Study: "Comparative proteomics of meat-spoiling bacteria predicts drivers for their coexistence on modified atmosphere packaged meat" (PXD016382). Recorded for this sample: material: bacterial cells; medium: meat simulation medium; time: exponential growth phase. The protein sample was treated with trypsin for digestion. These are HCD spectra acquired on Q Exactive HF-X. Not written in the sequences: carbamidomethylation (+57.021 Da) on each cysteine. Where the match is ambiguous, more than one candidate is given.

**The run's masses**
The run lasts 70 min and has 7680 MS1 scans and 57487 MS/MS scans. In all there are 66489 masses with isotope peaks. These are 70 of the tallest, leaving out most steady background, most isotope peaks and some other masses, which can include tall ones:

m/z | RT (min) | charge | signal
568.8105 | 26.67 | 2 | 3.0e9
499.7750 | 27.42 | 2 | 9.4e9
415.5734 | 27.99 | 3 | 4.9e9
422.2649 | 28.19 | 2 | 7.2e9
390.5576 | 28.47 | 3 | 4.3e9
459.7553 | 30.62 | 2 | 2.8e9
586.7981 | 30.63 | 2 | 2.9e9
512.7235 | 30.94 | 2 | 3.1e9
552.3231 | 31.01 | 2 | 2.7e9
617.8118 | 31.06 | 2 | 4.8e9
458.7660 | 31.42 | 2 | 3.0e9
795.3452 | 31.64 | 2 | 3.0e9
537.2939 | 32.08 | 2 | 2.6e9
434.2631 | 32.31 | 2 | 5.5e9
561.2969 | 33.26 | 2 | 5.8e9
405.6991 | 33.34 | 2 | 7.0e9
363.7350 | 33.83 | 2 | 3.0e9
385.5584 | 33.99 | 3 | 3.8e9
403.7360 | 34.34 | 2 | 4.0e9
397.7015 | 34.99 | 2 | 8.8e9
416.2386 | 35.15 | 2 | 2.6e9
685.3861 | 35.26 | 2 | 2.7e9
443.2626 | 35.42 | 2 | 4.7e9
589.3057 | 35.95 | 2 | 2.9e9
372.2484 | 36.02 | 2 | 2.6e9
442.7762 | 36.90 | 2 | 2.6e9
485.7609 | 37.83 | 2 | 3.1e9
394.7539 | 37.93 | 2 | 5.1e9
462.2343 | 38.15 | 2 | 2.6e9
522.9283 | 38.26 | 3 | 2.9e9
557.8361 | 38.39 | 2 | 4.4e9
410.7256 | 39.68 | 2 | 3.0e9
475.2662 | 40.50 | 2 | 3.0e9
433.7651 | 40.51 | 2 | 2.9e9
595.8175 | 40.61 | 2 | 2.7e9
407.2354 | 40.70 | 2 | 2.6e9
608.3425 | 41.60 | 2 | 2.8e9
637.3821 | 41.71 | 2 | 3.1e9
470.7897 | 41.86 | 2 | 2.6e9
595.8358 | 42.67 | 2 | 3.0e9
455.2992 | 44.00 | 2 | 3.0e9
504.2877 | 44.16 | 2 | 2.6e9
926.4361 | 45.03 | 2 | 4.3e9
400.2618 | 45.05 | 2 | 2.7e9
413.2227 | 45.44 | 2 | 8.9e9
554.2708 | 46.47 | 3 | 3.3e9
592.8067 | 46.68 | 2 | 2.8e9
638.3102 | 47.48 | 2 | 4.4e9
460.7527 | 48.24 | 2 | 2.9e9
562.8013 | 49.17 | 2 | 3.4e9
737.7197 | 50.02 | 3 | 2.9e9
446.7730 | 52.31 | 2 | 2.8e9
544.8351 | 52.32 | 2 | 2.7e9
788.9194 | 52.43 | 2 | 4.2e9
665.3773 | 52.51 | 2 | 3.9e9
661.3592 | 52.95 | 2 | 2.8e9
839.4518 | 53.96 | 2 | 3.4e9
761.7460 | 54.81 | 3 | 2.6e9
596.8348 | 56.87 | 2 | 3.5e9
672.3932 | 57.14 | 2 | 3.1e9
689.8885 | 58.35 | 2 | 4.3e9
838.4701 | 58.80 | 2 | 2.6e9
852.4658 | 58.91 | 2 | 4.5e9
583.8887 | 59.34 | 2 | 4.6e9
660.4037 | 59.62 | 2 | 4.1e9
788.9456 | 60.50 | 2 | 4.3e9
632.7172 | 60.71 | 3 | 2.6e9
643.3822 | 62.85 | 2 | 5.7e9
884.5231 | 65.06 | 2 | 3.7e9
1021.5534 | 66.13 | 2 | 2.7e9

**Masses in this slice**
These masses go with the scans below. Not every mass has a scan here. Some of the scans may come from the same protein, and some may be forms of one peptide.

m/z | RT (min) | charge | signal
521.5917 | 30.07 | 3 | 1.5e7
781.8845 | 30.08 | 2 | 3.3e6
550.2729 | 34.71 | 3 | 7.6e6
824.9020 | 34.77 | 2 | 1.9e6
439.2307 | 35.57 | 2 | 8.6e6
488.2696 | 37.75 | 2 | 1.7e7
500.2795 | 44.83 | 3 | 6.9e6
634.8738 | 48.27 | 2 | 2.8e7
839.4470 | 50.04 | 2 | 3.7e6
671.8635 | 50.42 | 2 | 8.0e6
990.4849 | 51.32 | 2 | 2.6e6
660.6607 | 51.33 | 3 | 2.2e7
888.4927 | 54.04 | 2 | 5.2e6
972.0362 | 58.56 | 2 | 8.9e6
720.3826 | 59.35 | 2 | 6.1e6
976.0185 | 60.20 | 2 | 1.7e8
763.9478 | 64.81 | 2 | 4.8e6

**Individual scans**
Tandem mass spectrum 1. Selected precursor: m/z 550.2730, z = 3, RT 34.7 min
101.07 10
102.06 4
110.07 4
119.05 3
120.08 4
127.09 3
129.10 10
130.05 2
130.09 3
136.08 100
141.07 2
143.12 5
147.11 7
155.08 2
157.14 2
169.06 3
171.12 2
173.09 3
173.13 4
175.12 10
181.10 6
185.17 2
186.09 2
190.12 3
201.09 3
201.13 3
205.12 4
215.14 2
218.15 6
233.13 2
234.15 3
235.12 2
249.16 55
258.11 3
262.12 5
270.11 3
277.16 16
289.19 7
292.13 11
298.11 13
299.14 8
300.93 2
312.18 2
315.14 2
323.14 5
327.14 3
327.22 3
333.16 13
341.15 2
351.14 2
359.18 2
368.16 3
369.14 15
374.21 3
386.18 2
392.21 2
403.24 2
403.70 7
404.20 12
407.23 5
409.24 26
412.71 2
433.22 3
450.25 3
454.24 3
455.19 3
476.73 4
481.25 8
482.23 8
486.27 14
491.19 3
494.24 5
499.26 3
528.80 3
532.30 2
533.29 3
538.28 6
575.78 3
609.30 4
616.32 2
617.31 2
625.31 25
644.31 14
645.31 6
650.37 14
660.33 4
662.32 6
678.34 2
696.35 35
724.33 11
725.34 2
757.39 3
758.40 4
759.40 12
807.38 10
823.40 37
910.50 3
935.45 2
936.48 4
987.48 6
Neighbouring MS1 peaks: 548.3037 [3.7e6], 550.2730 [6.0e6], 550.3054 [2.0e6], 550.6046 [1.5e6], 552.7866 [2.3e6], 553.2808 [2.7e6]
Assigned peaks: 101.07 [a1]; 102.06 [imm. E]; 110.07 [imm. H]; 136.08 [imm. Y]; 169.06 [b2-NH3]; 173.09 [int(EA-CO)]; 175.12 [y1]; 186.09 [b2]; 201.09 [int(EA)]; 205.12 [y3^2]; 235.12 [int(PH)]; 249.16 [int(LY-CO)]; 258.11 [int(GEA)]; 277.16 [int(LY)]; 292.13 [int(YQ)]; 298.11 [b3-NH3]; 299.14 [int(YY-CO)]; 312.18 [y2]; 315.14 [b3]; 327.14 [int(YY)]; 368.16 [b4-H2O]; 369.14 [b4-NH3]; 386.18 [b4]; 392.21 [y3-NH3]; 403.70 [y7-H2O^2]; 404.20 [y7-NH3^2]; 409.24 [y3]; 412.71 [y7^2]; 481.25 [b5-H2O]; 482.23 [b5-NH3]; 494.24 [y8^2]; 499.26 [b5]; 538.28 [y4]; 575.78 [y9^2]; 625.31 [y5]; 644.31 [b6-H2O]; 662.32 [b6]; 678.34 [y6-H2O]; 696.35 [y6]; 807.38 [b7-H2O]; 987.48 [y8]
Rank 1: QGEALYYQASEPHR (0.99)
From: Putative transcriptional regulatorCro/CI family (BTBSAS_10139, A0A1D2LEF7)

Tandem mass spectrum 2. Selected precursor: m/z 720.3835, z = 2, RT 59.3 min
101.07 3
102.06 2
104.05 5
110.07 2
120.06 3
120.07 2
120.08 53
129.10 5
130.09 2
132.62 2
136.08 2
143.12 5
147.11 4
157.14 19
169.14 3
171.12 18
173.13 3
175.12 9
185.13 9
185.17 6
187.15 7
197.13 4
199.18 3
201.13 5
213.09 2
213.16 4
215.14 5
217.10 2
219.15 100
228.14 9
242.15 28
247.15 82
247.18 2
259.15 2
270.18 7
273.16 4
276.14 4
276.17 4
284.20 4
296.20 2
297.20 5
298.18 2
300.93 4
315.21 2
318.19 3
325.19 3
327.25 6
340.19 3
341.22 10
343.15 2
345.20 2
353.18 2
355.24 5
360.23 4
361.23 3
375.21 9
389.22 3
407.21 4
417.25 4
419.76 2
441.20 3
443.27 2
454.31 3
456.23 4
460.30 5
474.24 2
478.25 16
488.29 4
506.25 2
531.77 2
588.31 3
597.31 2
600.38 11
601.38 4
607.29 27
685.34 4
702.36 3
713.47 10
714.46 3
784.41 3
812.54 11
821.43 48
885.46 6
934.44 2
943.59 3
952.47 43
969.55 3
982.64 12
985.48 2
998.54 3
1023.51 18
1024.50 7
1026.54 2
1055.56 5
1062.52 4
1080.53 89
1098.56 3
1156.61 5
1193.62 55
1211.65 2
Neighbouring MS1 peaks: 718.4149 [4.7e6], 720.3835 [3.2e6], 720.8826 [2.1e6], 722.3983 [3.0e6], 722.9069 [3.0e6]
Assigned peaks: 102.06 [imm. E]; 104.05 [imm. M]; 120.08 [imm. F]; 143.12 [int(IG-CO)]; 171.12 [int(IG)]; 175.12 [y1]; 185.17 [int(VI-CO)]; 187.15 [int(TI-CO)]; 197.13 [int(TI-H2O)]; 213.16 [int(VI)]; 215.14 [int(TI)]; 219.15 [a2]; 242.15 [int(IGA)]; 247.15 [b2]; 259.15 [y2-NH3]; 270.18 [int(VIG)]; 276.17 [y2]; 341.22 [int(VIGA)]; 360.23 [b3]; 407.21 [y3]; 417.25 [b4]; 478.25 [y4]; 488.29 [b5]; 531.77 [y10-H2O^2]; 588.31 [y11-H2O^2]; 597.31 [y11^2]; 607.29 [y5]; 821.43 [y7]; 952.47 [y8]; 1023.51 [y9]; 1062.52 [y10-H2O]; 1080.53 [y10]; 1193.62 [y11]
Rank 1: FVIGAMTIEAMTR (0.99)
From: CBS domain-containing protein (BTBSAS_10193, A0A1D2KCF5)

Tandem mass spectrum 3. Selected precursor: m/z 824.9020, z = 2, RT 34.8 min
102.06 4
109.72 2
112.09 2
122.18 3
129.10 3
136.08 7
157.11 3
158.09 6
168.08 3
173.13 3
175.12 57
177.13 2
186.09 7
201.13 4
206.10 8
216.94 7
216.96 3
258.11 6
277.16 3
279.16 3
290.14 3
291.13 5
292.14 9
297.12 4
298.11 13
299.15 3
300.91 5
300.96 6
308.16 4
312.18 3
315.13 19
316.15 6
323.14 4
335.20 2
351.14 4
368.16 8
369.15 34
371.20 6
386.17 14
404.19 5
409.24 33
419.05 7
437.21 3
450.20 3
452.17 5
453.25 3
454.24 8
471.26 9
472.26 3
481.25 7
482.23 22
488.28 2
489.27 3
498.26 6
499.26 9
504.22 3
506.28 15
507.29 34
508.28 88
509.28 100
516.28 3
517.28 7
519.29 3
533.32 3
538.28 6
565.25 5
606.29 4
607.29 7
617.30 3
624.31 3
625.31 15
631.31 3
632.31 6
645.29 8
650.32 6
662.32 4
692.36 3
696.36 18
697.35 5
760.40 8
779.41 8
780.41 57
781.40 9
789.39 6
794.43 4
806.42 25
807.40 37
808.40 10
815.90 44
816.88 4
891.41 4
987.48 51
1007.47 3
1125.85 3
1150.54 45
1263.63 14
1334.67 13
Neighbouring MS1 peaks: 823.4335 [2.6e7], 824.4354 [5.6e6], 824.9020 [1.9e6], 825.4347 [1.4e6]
The same neutral mass as scan 1, at another charge and at about the same time. Shared peaks include scan 1's b6, y1, y2, y3, y4, y5, y6 and y8.
Assigned peaks: 102.06 [imm. E]; 112.09 [imm. R-NH3]; 136.08 [imm. Y]; 157.11 [y1-H2O]; 158.09 [a2]; 168.08 [b2-H2O]; 175.12 [y1]; 186.09 [b2]; 258.11 [int(GEA)]; 277.16 [int(LY)]; 292.14 [int(YQ)]; 297.12 [b3-H2O]; 298.11 [b3-NH3]; 312.18 [y2]; 315.13 [b3]; 368.16 [b4-H2O]; 369.15 [b4-NH3]; 371.20 [int(GEAL)]; 386.17 [b4]; 409.24 [y3]; 481.25 [b5-H2O]; 482.23 [b5-NH3]; 538.28 [y4]; 625.31 [y5]; 645.29 [b6-NH3]; 662.32 [b6]; 696.36 [y6]; 815.90 [parent-H2O^2]; 987.48 [y8]; 1150.54 [y9]; 1263.63 [y10]; 1334.67 [y11]
Rank 1: QGEALYYQASEPHR (0.99)
From: Putative transcriptional regulatorCro/CI family (BTBSAS_10139, A0A1D2LEF7)

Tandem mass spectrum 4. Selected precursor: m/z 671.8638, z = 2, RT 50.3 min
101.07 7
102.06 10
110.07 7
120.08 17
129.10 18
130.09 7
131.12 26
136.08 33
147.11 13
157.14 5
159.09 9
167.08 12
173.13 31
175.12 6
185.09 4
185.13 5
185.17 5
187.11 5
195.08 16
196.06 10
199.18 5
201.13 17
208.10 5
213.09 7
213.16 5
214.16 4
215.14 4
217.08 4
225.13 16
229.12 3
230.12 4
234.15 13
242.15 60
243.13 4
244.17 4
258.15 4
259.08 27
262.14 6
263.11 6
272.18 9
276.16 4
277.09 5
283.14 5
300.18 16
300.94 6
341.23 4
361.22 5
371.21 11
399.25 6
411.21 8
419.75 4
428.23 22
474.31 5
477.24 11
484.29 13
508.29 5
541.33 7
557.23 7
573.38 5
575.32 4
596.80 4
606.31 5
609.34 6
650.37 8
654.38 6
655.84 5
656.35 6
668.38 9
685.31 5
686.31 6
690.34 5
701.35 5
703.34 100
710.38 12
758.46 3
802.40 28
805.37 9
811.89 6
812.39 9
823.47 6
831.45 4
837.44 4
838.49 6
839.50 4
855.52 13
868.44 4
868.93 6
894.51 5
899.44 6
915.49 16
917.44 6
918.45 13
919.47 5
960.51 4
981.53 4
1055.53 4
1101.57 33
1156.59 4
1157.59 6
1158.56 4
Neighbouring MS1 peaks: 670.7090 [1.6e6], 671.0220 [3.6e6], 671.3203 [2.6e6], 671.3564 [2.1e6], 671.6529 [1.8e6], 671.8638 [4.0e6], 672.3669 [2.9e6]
Assigned peaks: 101.07 [imm. Q]; 102.06 [imm. E]; 129.10 [y1-H2O]; 130.09 [y1-NH3]; 147.11 [y1]; 159.09 [imm. W]; 214.16 [a2]; 225.13 [b2-NH3]; 242.15 [b2]; 258.15 [y2-H2O]; 276.16 [y2]; 399.25 [int(WLV)]; 411.21 [b3-NH3]; 428.23 [b3]; 477.24 [y4]; 541.33 [b4]; 557.23 [int(PESNE)]; 606.31 [y10-H2O^2]; 686.31 [y6-NH3]; 703.34 [y6]; 802.40 [y7]; 915.49 [y8]; 1101.57 [y9]
Rank 1: LQWLVPESNEK (0.99)
From: Putative transcriptional regulatorCro/CI family (BTBSAS_10139, A0A1D2LEF7)
Probable co-eluting peptide: SLEKNELSSEAITTFVDK, 3+, precursor 671.02. Ions: 201.13 [b2]; 262.14 [y2]; 508.29 [y4]; 609.34 [y5]; 701.35 [b6]; 710.38 [y6]; 823.47 [y7]; 894.51 [y8]

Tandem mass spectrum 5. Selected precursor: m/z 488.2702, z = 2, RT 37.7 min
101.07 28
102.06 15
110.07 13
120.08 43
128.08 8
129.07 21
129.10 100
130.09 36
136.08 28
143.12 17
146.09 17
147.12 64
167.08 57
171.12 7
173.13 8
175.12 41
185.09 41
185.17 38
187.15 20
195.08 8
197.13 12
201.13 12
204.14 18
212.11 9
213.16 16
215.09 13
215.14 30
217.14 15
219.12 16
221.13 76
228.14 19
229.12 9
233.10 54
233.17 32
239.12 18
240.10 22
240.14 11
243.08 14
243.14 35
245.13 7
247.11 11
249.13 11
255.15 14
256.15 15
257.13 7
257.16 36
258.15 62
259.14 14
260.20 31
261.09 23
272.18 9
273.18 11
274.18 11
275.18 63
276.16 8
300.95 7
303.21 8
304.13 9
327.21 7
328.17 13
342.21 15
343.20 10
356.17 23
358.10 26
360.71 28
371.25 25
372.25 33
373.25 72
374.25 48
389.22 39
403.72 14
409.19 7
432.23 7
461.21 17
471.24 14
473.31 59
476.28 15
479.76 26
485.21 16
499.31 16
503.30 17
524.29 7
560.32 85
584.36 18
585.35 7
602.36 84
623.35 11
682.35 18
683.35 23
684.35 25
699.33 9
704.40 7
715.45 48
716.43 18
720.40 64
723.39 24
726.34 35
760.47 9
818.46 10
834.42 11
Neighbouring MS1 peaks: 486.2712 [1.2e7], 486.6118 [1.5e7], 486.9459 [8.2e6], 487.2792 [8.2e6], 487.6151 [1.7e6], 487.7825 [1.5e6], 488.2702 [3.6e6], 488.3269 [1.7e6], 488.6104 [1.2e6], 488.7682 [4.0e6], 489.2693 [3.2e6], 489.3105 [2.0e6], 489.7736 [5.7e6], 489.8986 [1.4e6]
Assigned peaks: 101.07 [imm. Q]; 102.06 [a1]; 129.10 [y1-H2O]; 130.09 [y1-NH3]; 147.12 [y1]; 233.10 [a2]; 243.08 [b2-H2O]; 257.16 [y2-H2O]; 258.15 [y2-NH3]; 261.09 [b2]; 275.18 [y2]; 327.21 [int(VVQ)]; 342.21 [int(IEV)]; 356.17 [b3-H2O]; 374.25 [y3]; 473.31 [y4]; 479.76 [parent-NH3^2]; 485.21 [b4-H2O]; 602.36 [y5]; 683.35 [b6-H2O]; 715.45 [y6]
Rank 1: EMIEVVQK (0.98)
From: LysR family transcriptional regulator (BTBSAS_20167, A0A1D2KZ27)

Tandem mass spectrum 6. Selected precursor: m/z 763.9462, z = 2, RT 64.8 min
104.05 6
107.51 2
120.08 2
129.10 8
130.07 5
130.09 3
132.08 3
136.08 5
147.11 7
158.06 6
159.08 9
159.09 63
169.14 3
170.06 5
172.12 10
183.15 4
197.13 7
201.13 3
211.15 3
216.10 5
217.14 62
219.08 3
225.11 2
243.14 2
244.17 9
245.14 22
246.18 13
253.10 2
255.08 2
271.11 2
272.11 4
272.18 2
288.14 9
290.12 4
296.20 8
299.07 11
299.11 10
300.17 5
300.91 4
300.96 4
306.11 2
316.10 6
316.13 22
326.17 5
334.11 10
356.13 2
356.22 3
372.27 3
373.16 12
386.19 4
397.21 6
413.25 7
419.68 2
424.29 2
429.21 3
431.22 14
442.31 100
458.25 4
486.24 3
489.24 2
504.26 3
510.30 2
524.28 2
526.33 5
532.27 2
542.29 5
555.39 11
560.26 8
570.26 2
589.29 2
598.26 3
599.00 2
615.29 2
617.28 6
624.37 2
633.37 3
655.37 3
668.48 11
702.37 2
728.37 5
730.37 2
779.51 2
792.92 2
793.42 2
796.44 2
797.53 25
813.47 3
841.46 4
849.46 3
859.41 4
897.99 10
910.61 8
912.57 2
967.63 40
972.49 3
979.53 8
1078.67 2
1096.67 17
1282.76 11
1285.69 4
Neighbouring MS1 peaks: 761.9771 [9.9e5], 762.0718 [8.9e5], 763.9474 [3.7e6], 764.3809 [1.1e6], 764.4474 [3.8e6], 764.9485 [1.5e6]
Assigned peaks: 104.05 [imm. M]; 129.10 [y1-H2O]; 130.09 [y1-NH3]; 147.11 [y1]; 159.09 [imm. W]; 169.14 [int(PV-CO)]; 183.15 [int(IP-CO)]; 197.13 [int(PV)]; 211.15 [int(IP)]; 217.14 [a2]; 243.14 [int(IE)]; 245.14 [b2]; 246.18 [y2]; 288.14 [int(WE-CO)]; 296.20 [int(PVV)]; 316.13 [int(WE)]; 356.22 [int(IEL)]; 373.16 [int(WEG)]; 413.25 [int(GIEL)]; 424.29 [y4-H2O]; 431.22 [b3]; 442.31 [y4]; 486.24 [int(IWEG)]; 532.27 [a4]; 555.39 [y5]; 560.26 [b4]; 589.29 [a5]; 617.28 [b5]; 633.37 [y11-NH3^2]; 668.48 [y6]; 702.37 [a6]; 730.37 [b6]; 779.51 [y7-H2O]; 797.53 [y7]; 859.41 [b7]; 910.61 [y8]; 967.63 [y9]; 972.49 [b8]; 1078.67 [y10-H2O]; 1096.67 [y10]; 1282.76 [y11]
Rank 1: MIWEGIELIPVVK (0.99)
From: CBS domain-containing protein (BTBSAS_10193, A0A1D2KCF5)

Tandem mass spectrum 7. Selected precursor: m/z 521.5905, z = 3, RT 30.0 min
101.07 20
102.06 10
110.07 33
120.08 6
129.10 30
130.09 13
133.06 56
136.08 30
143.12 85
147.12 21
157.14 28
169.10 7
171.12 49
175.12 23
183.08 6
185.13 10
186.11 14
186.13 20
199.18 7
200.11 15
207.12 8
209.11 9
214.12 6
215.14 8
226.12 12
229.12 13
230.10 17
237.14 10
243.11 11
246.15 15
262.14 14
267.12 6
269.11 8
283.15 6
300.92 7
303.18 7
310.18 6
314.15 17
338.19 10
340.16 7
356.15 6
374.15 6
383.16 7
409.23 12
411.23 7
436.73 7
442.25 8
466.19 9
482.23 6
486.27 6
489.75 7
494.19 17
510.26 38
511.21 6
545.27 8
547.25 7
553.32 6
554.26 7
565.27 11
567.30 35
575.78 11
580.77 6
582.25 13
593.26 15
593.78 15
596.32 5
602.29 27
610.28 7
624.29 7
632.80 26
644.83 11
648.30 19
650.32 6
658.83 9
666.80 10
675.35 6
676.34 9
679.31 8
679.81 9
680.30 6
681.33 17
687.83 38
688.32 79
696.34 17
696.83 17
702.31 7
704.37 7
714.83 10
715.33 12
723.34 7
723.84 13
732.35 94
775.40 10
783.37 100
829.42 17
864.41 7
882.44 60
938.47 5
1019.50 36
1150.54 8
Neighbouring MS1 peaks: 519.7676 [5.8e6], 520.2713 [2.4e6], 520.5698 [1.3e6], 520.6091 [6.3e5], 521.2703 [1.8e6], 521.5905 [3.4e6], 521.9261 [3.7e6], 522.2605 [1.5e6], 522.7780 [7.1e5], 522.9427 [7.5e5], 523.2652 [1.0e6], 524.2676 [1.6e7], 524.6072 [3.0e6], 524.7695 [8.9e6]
Assigned peaks: 101.07 [imm. Q]; 102.06 [imm. E]; 110.07 [imm. H]; 136.08 [imm. Y]; 143.12 [a2]; 171.12 [b2]; 175.12 [y1]; 200.11 [int(AQ)]; 237.14 [int(HV)]; 243.11 [int(QN)]; 269.11 [int(MH)]; 314.15 [int(AQN)]; 338.19 [y2]; 340.16 [y6-NH3^2]; 374.15 [int(QNM)]; 383.16 [int(NMH)]; 409.23 [y3]; 510.26 [y9^2]; 511.21 [int(QNMH)]; 567.30 [y5]; 575.78 [y10^2]; 624.29 [y11-NH3^2]; 632.80 [y11^2]; 679.31 [y6-NH3]; 681.33 [b6]; 687.83 [y12-H2O^2]; 688.32 [y12-NH3^2]; 696.34 [y6]; 696.83 [y12^2]; 723.34 [y13-H2O^2]; 723.84 [y13-NH3^2]; 732.35 [y13^2]; 783.37 [y7]; 882.44 [y8]; 1019.50 [y9]; 1150.54 [y10]
Rank 1: VAQNMHVSEGTAYR (0.99)
From: CBS domain-containing protein (BTBSAS_10193, A0A1D2KCF5)

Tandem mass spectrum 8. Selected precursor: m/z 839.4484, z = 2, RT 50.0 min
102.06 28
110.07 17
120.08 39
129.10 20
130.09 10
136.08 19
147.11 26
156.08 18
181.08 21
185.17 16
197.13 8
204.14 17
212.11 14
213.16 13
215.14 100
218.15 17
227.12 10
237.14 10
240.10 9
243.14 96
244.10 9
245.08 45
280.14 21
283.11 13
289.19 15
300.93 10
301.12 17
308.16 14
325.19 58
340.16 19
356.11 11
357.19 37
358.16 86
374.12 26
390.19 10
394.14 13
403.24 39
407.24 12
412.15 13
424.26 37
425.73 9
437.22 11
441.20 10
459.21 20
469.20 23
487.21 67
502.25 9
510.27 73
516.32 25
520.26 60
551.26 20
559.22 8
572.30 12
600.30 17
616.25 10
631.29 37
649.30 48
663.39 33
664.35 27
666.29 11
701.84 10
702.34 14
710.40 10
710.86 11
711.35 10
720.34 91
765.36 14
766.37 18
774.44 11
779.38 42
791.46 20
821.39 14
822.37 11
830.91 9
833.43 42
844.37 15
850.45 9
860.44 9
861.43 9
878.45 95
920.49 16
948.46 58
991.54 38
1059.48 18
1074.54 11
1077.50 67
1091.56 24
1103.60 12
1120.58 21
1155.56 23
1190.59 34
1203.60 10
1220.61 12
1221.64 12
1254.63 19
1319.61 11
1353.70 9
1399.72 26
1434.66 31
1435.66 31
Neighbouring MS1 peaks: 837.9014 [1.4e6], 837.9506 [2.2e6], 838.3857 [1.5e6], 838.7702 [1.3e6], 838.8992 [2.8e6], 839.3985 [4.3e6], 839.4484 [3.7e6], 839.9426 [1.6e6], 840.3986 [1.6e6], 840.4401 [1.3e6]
Assigned peaks: 102.06 [imm. E]; 110.07 [imm. H]; 156.08 [y1]; 212.11 [b2]; 227.12 [y2]; 308.16 [b3-NH3]; 325.19 [b3]; 407.24 [b4-NH3]; 424.26 [b4]; 510.27 [y5]; 710.40 [y7]; 1155.56 [y11]; 1254.63 [y12]; 1353.70 [y13]
Rank 1: NPIVVGEQMTVPSVAH (0.90)
From: CBS domain-containing protein (BTBSAS_10193, A0A1D2KCF5)

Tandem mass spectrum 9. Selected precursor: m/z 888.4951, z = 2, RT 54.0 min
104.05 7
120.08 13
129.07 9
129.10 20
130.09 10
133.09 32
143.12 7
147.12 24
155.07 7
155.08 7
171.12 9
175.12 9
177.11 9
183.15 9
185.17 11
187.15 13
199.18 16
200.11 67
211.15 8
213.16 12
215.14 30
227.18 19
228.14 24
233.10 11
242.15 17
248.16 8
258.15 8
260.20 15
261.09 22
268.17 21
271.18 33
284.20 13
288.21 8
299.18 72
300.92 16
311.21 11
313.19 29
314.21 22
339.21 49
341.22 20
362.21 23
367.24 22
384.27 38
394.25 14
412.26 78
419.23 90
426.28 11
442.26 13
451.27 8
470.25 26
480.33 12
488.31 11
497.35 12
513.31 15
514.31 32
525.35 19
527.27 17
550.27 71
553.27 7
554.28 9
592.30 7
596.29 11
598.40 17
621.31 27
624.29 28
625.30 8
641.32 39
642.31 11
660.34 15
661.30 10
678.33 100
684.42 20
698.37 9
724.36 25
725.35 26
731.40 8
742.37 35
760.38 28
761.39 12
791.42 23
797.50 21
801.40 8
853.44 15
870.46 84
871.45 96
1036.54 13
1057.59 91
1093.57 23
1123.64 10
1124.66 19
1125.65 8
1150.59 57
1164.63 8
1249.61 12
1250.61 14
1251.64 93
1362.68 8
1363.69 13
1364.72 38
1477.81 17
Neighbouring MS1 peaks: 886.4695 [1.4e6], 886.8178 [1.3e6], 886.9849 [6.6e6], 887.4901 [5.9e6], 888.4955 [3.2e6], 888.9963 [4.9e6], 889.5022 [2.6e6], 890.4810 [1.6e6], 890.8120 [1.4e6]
Assigned peaks: 120.08 [imm. F]; 129.07 [b2]; 129.10 [y1-H2O]; 130.09 [y1-NH3]; 147.12 [y1]; 200.11 [b3]; 242.15 [int(AAV)]; 260.20 [y2]; 271.18 [a4]; 284.20 [int(AVL)]; 299.18 [b4]; 384.27 [a5]; 394.25 [b5-H2O]; 412.26 [b5]; 488.31 [y4]; 497.35 [a6]; 525.35 [b6]; 731.40 [y6]; 1036.54 [y9]; 1093.57 [y10]; 1150.59 [y11]; 1251.64 [y12]; 1364.72 [y13]; 1477.81 [y14]
Rank 1: GAAVLITGGFGTNEEVIK (0.99)
From: CBS domain-containing protein (BTBSAS_10193, A0A1D2KCF5)

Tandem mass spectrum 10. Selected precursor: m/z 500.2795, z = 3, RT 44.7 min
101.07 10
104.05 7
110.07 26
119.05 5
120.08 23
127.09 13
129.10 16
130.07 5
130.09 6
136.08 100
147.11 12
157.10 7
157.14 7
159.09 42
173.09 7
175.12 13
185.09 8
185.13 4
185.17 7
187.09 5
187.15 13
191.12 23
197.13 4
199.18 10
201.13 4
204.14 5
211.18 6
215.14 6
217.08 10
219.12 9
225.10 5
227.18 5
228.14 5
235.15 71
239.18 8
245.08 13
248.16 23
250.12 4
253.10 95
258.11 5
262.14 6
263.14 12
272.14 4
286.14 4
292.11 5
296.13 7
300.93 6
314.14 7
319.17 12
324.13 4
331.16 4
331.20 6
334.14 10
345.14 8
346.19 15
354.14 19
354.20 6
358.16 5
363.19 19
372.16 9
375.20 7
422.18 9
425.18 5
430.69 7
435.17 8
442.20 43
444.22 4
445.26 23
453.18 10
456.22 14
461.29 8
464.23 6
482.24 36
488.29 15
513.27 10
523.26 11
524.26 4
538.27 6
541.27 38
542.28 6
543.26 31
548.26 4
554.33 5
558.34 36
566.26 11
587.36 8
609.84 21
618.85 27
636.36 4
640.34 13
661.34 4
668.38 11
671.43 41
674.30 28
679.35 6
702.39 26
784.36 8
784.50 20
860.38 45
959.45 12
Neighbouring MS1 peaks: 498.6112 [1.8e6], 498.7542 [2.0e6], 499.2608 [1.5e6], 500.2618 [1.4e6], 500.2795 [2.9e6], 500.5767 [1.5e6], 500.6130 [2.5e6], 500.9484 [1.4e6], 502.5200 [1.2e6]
Assigned peaks: 110.07 [imm. H]; 136.08 [imm. Y]; 175.12 [y1]; 235.15 [a2]; 263.14 [b2]; 324.13 [int(ADH)]; 346.19 [y3]; 358.16 [b6^2]; 445.26 [y4]; 453.18 [int(EADH)]; 461.29 [y8^2]; 554.33 [y10^2]; 558.34 [y5]; 609.84 [y11-H2O^2]; 618.85 [y11^2]; 668.38 [y12^2]; 671.43 [y6]
Rank 1: YVEADHLIIVGNR (0.99)
From: CBS domain-containing protein (BTBSAS_10193, A0A1D2KCF5)

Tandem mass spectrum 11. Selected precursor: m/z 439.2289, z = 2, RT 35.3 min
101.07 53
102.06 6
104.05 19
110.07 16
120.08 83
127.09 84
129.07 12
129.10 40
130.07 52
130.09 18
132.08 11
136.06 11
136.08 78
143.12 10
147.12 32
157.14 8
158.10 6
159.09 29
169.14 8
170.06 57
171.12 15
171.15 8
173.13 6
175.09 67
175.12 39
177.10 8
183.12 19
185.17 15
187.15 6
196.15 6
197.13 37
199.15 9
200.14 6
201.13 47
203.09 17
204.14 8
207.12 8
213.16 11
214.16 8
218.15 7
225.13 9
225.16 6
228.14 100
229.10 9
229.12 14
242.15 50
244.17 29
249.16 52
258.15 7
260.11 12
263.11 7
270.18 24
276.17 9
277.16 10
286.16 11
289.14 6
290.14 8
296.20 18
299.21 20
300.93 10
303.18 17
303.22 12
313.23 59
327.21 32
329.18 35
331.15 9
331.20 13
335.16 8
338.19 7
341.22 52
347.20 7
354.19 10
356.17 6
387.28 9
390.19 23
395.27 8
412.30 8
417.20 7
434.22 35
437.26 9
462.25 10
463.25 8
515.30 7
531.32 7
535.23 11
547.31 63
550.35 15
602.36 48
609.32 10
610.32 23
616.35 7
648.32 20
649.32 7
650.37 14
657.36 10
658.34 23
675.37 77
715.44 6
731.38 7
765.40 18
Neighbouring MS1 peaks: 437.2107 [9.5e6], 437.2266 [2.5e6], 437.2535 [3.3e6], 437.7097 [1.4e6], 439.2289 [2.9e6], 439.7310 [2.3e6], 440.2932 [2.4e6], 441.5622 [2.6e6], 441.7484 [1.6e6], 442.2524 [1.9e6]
Assigned peaks: 101.07 [imm. Q]; 104.05 [imm. M]; 158.10 [y1-NH3]; 175.09 [a2]; 175.12 [y1]; 203.09 [b2]; 286.16 [y2-NH3]; 303.18 [y2]; 331.15 [b3]; 338.19 [y5^2]; 417.20 [y3-NH3]; 434.22 [y3]; 547.31 [y4]; 658.34 [y5-NH3]; 675.37 [y5]
Rank 1: AMQLMQR (0.99)
From: CBS domain-containing protein (BTBSAS_10193, A0A1D2KCF5)

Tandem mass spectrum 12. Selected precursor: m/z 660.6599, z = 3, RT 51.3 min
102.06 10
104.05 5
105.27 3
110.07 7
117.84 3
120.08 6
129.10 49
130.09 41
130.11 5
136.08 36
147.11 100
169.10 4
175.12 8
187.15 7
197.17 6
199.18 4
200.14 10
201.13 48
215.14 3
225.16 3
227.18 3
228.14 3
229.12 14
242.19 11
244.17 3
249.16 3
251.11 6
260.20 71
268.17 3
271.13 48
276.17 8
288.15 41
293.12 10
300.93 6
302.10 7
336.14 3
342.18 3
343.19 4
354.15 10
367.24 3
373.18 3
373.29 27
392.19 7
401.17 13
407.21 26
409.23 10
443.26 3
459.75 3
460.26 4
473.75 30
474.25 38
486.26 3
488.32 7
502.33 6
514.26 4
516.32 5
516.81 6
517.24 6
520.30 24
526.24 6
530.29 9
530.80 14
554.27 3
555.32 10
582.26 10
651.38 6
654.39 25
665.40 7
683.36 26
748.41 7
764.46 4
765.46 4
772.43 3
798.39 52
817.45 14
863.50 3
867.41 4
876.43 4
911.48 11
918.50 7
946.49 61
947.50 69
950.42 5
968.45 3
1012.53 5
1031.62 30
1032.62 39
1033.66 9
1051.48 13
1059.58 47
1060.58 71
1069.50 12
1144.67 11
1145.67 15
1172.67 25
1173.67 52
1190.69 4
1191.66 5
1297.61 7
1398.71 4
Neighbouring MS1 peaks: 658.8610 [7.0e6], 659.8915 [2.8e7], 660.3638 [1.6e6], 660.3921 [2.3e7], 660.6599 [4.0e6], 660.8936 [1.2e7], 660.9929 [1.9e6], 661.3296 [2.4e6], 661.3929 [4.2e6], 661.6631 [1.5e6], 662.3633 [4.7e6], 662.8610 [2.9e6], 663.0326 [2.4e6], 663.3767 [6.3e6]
Assigned peaks: 102.06 [imm. E]; 104.05 [imm. M]; 110.07 [imm. H]; 136.08 [imm. Y]; 175.12 [y1]; 201.13 [a2]; 229.12 [b2]; 276.17 [y2]; 336.14 [int(SEH-H2O)]; 342.18 [y5^2]; 354.15 [int(SEH)]; 392.19 [int(IDY)]; 407.21 [y3]; 520.30 [y4]; 526.24 [b10-H2O^2]; 554.27 [a5]; 582.26 [b5]; 683.36 [y5]; 798.39 [y6]; 867.41 [b8]; 876.43 [y15^2]; 911.48 [y7]; 950.42 [b9-H2O]; 968.45 [b9]; 1012.53 [y8]; 1051.48 [b10-H2O]; 1069.50 [b10]; 1297.61 [b12]; 1398.71 [y12]
Rank 1: DISEHPSTTTIDYLMTR (0.99)
From: CBS domain-containing protein (BTBSAS_10193, A0A1D2KCF5)

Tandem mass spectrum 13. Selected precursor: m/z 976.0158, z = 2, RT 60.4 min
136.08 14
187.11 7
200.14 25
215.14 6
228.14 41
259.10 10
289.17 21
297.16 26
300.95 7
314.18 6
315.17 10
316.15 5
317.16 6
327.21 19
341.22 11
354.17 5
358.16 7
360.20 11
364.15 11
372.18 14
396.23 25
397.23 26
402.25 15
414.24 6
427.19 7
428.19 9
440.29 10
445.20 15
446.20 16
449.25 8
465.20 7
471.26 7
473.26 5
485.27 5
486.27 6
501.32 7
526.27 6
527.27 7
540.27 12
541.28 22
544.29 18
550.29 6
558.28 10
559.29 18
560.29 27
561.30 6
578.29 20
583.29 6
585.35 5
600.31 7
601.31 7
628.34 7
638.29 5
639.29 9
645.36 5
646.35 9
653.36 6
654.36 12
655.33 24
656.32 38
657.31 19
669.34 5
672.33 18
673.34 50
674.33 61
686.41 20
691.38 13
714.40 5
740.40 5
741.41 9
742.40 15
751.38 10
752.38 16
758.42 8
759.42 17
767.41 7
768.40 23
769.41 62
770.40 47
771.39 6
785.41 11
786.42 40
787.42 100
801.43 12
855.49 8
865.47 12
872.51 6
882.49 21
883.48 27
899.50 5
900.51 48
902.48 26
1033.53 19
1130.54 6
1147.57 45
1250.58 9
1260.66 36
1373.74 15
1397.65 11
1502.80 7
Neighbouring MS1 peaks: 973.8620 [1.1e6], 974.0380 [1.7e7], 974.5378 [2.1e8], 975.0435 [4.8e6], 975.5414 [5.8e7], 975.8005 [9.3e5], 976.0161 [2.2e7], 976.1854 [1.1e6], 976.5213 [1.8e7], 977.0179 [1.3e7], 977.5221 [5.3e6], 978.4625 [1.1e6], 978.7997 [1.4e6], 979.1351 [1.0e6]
Assigned peaks: 136.08 [imm. Y]; 215.14 [b2]; 228.14 [int(LGG)]; 289.17 [y3]; 314.18 [int(AEI)]; 327.21 [int(VLGG)]; 341.22 [int(ILN)]; 360.20 [b3-H2O]; 364.15 [int(YAE)]; 402.25 [y4]; 449.25 [b4]; 465.20 [int(TYAE)]; 501.32 [y5]; 550.29 [a5]; 578.29 [b5]; 686.41 [y7]; 691.38 [b6]; 787.42 [y15^2]; 801.43 [y8]; 902.48 [y9]; 1033.53 [y10]; 1130.54 [y11-NH3]; 1147.57 [y11]; 1260.66 [y12]; 1373.74 [y13]; 1502.80 [y14]
Rank 1: LTYAEILNMTDGQVLGGR (0.99)
From: CBS domain-containing protein (BTBSAS_10193, A0A1D2KCF5)

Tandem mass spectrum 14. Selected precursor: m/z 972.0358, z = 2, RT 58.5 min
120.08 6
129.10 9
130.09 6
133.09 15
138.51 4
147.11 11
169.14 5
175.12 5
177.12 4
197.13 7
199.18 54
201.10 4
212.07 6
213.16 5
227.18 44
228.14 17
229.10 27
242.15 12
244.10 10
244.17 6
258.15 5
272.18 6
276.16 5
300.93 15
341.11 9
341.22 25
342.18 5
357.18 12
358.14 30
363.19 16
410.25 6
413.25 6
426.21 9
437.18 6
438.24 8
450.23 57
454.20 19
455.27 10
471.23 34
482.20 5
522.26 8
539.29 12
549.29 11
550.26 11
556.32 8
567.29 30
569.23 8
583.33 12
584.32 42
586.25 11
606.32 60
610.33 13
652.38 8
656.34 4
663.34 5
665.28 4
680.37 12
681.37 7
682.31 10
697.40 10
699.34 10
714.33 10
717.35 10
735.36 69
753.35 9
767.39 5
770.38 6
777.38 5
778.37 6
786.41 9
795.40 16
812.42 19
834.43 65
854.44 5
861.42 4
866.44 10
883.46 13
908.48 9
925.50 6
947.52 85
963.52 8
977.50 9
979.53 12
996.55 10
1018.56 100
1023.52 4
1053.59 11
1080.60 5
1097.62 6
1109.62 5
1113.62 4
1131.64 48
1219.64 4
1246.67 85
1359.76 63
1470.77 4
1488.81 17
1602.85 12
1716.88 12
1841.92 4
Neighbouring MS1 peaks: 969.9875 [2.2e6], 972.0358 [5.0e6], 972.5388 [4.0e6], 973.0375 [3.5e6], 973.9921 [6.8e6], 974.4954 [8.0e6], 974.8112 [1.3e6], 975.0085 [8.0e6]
Assigned peaks: 129.10 [y1-H2O]; 130.09 [y1-NH3]; 147.11 [y1]; 199.18 [a2]; 201.10 [int(NN-CO)]; 213.16 [int(LV)]; 227.18 [b2]; 228.14 [int(LN)]; 229.10 [int(NN)]; 244.10 [int(NE)]; 258.15 [y2-H2O]; 276.16 [y2]; 341.22 [b3]; 342.18 [int(LNN)]; 357.18 [int(NEL)]; 358.14 [int(NNE)]; 363.19 [y3]; 413.25 [int(LDLA)]; 438.24 [b4-NH3]; 450.23 [y4]; 455.27 [b4]; 471.23 [int(LNNE)]; 556.32 [a5]; 567.29 [b5-NH3]; 584.32 [b5]; 606.32 [y6]; 680.37 [y13^2]; 697.40 [b6]; 717.35 [y7-H2O]; 735.36 [y7]; 795.40 [b7-NH3]; 812.42 [b7]; 834.43 [y8]; 908.48 [b8-NH3]; 947.52 [y9]; 963.52 [parent-NH3^2]; 979.53 [b9-NH3]; 996.55 [b9]; 1018.56 [y10]; 1131.64 [y11]; 1246.67 [y12]; 1359.76 [y13]; 1488.81 [y14]; 1602.85 [y15]; 1716.88 [y16]
Rank 1: ILNNELDLALVEGVSSEK (0.99)
From: LysR family transcriptional regulator (BTBSAS_20167, A0A1D2KZ27)

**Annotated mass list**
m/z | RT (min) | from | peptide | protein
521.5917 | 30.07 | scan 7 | VAQNMHVSEGTAYR | CBS domain-containing protein (A0A1D2KCF5)
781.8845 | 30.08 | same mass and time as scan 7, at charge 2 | VAQNMHVSEGTAYR | CBS domain-containing protein (A0A1D2KCF5)
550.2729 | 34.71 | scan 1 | QGEALYYQASEPHR | Putative transcriptional regulatorCro/CI family (A0A1D2LEF7)
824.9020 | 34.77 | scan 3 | QGEALYYQASEPHR | Putative transcriptional regulatorCro/CI family (A0A1D2LEF7)
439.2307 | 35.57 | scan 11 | AMQLMQR | CBS domain-containing protein (A0A1D2KCF5)
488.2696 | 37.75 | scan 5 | EMIEVVQK | LysR family transcriptional regulator (A0A1D2KZ27)
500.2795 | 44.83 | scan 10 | YVEADHLIIVGNR | CBS domain-containing protein (A0A1D2KCF5)
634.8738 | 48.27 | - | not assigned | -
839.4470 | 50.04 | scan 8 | NPIVVGEQMTVPSVAH | CBS domain-containing protein (A0A1D2KCF5)
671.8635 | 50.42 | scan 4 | LQWLVPESNEK | Putative transcriptional regulatorCro/CI family (A0A1D2LEF7)
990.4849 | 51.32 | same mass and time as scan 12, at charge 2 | DISEHPSTTTIDYLMTR | CBS domain-containing protein (A0A1D2KCF5)
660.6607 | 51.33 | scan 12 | DISEHPSTTTIDYLMTR | CBS domain-containing protein (A0A1D2KCF5)
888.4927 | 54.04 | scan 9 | GAAVLITGGFGTNEEVIK | CBS domain-containing protein (A0A1D2KCF5)
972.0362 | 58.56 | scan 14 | ILNNELDLALVEGVSSEK | LysR family transcriptional regulator (A0A1D2KZ27)
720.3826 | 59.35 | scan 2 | FVIGAMTIEAMTR | CBS domain-containing protein (A0A1D2KCF5)
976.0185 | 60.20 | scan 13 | LTYAEILNMTDGQVLGGR | CBS domain-containing protein (A0A1D2KCF5)
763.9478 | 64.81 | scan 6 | MIWEGIELIPVVK | CBS domain-containing protein (A0A1D2KCF5)

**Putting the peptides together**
- Scans 1, 3 and 4: 2 peptides of Putative transcriptional regulatorCro/CI family (BTBSAS_10139, A0A1D2LEF7). These scans cover residues 90-100 and 147-160 of its 180 residues.
- Scans 2, 6, 7, 8, 9, 10, 11, 12 and 13: 9 peptides of CBS domain-containing protein (BTBSAS_10193, A0A1D2KCF5). These scans cover residues 26-39, 72-89, 99-124, 135-152, 242-274, 276-288 and 305-311 of its 437 residues.
- Scans 5 and 14: 2 peptides of LysR family transcriptional regulator (BTBSAS_20167, A0A1D2KZ27). These scans cover residues 134-151 and 282-289 of its 292 residues.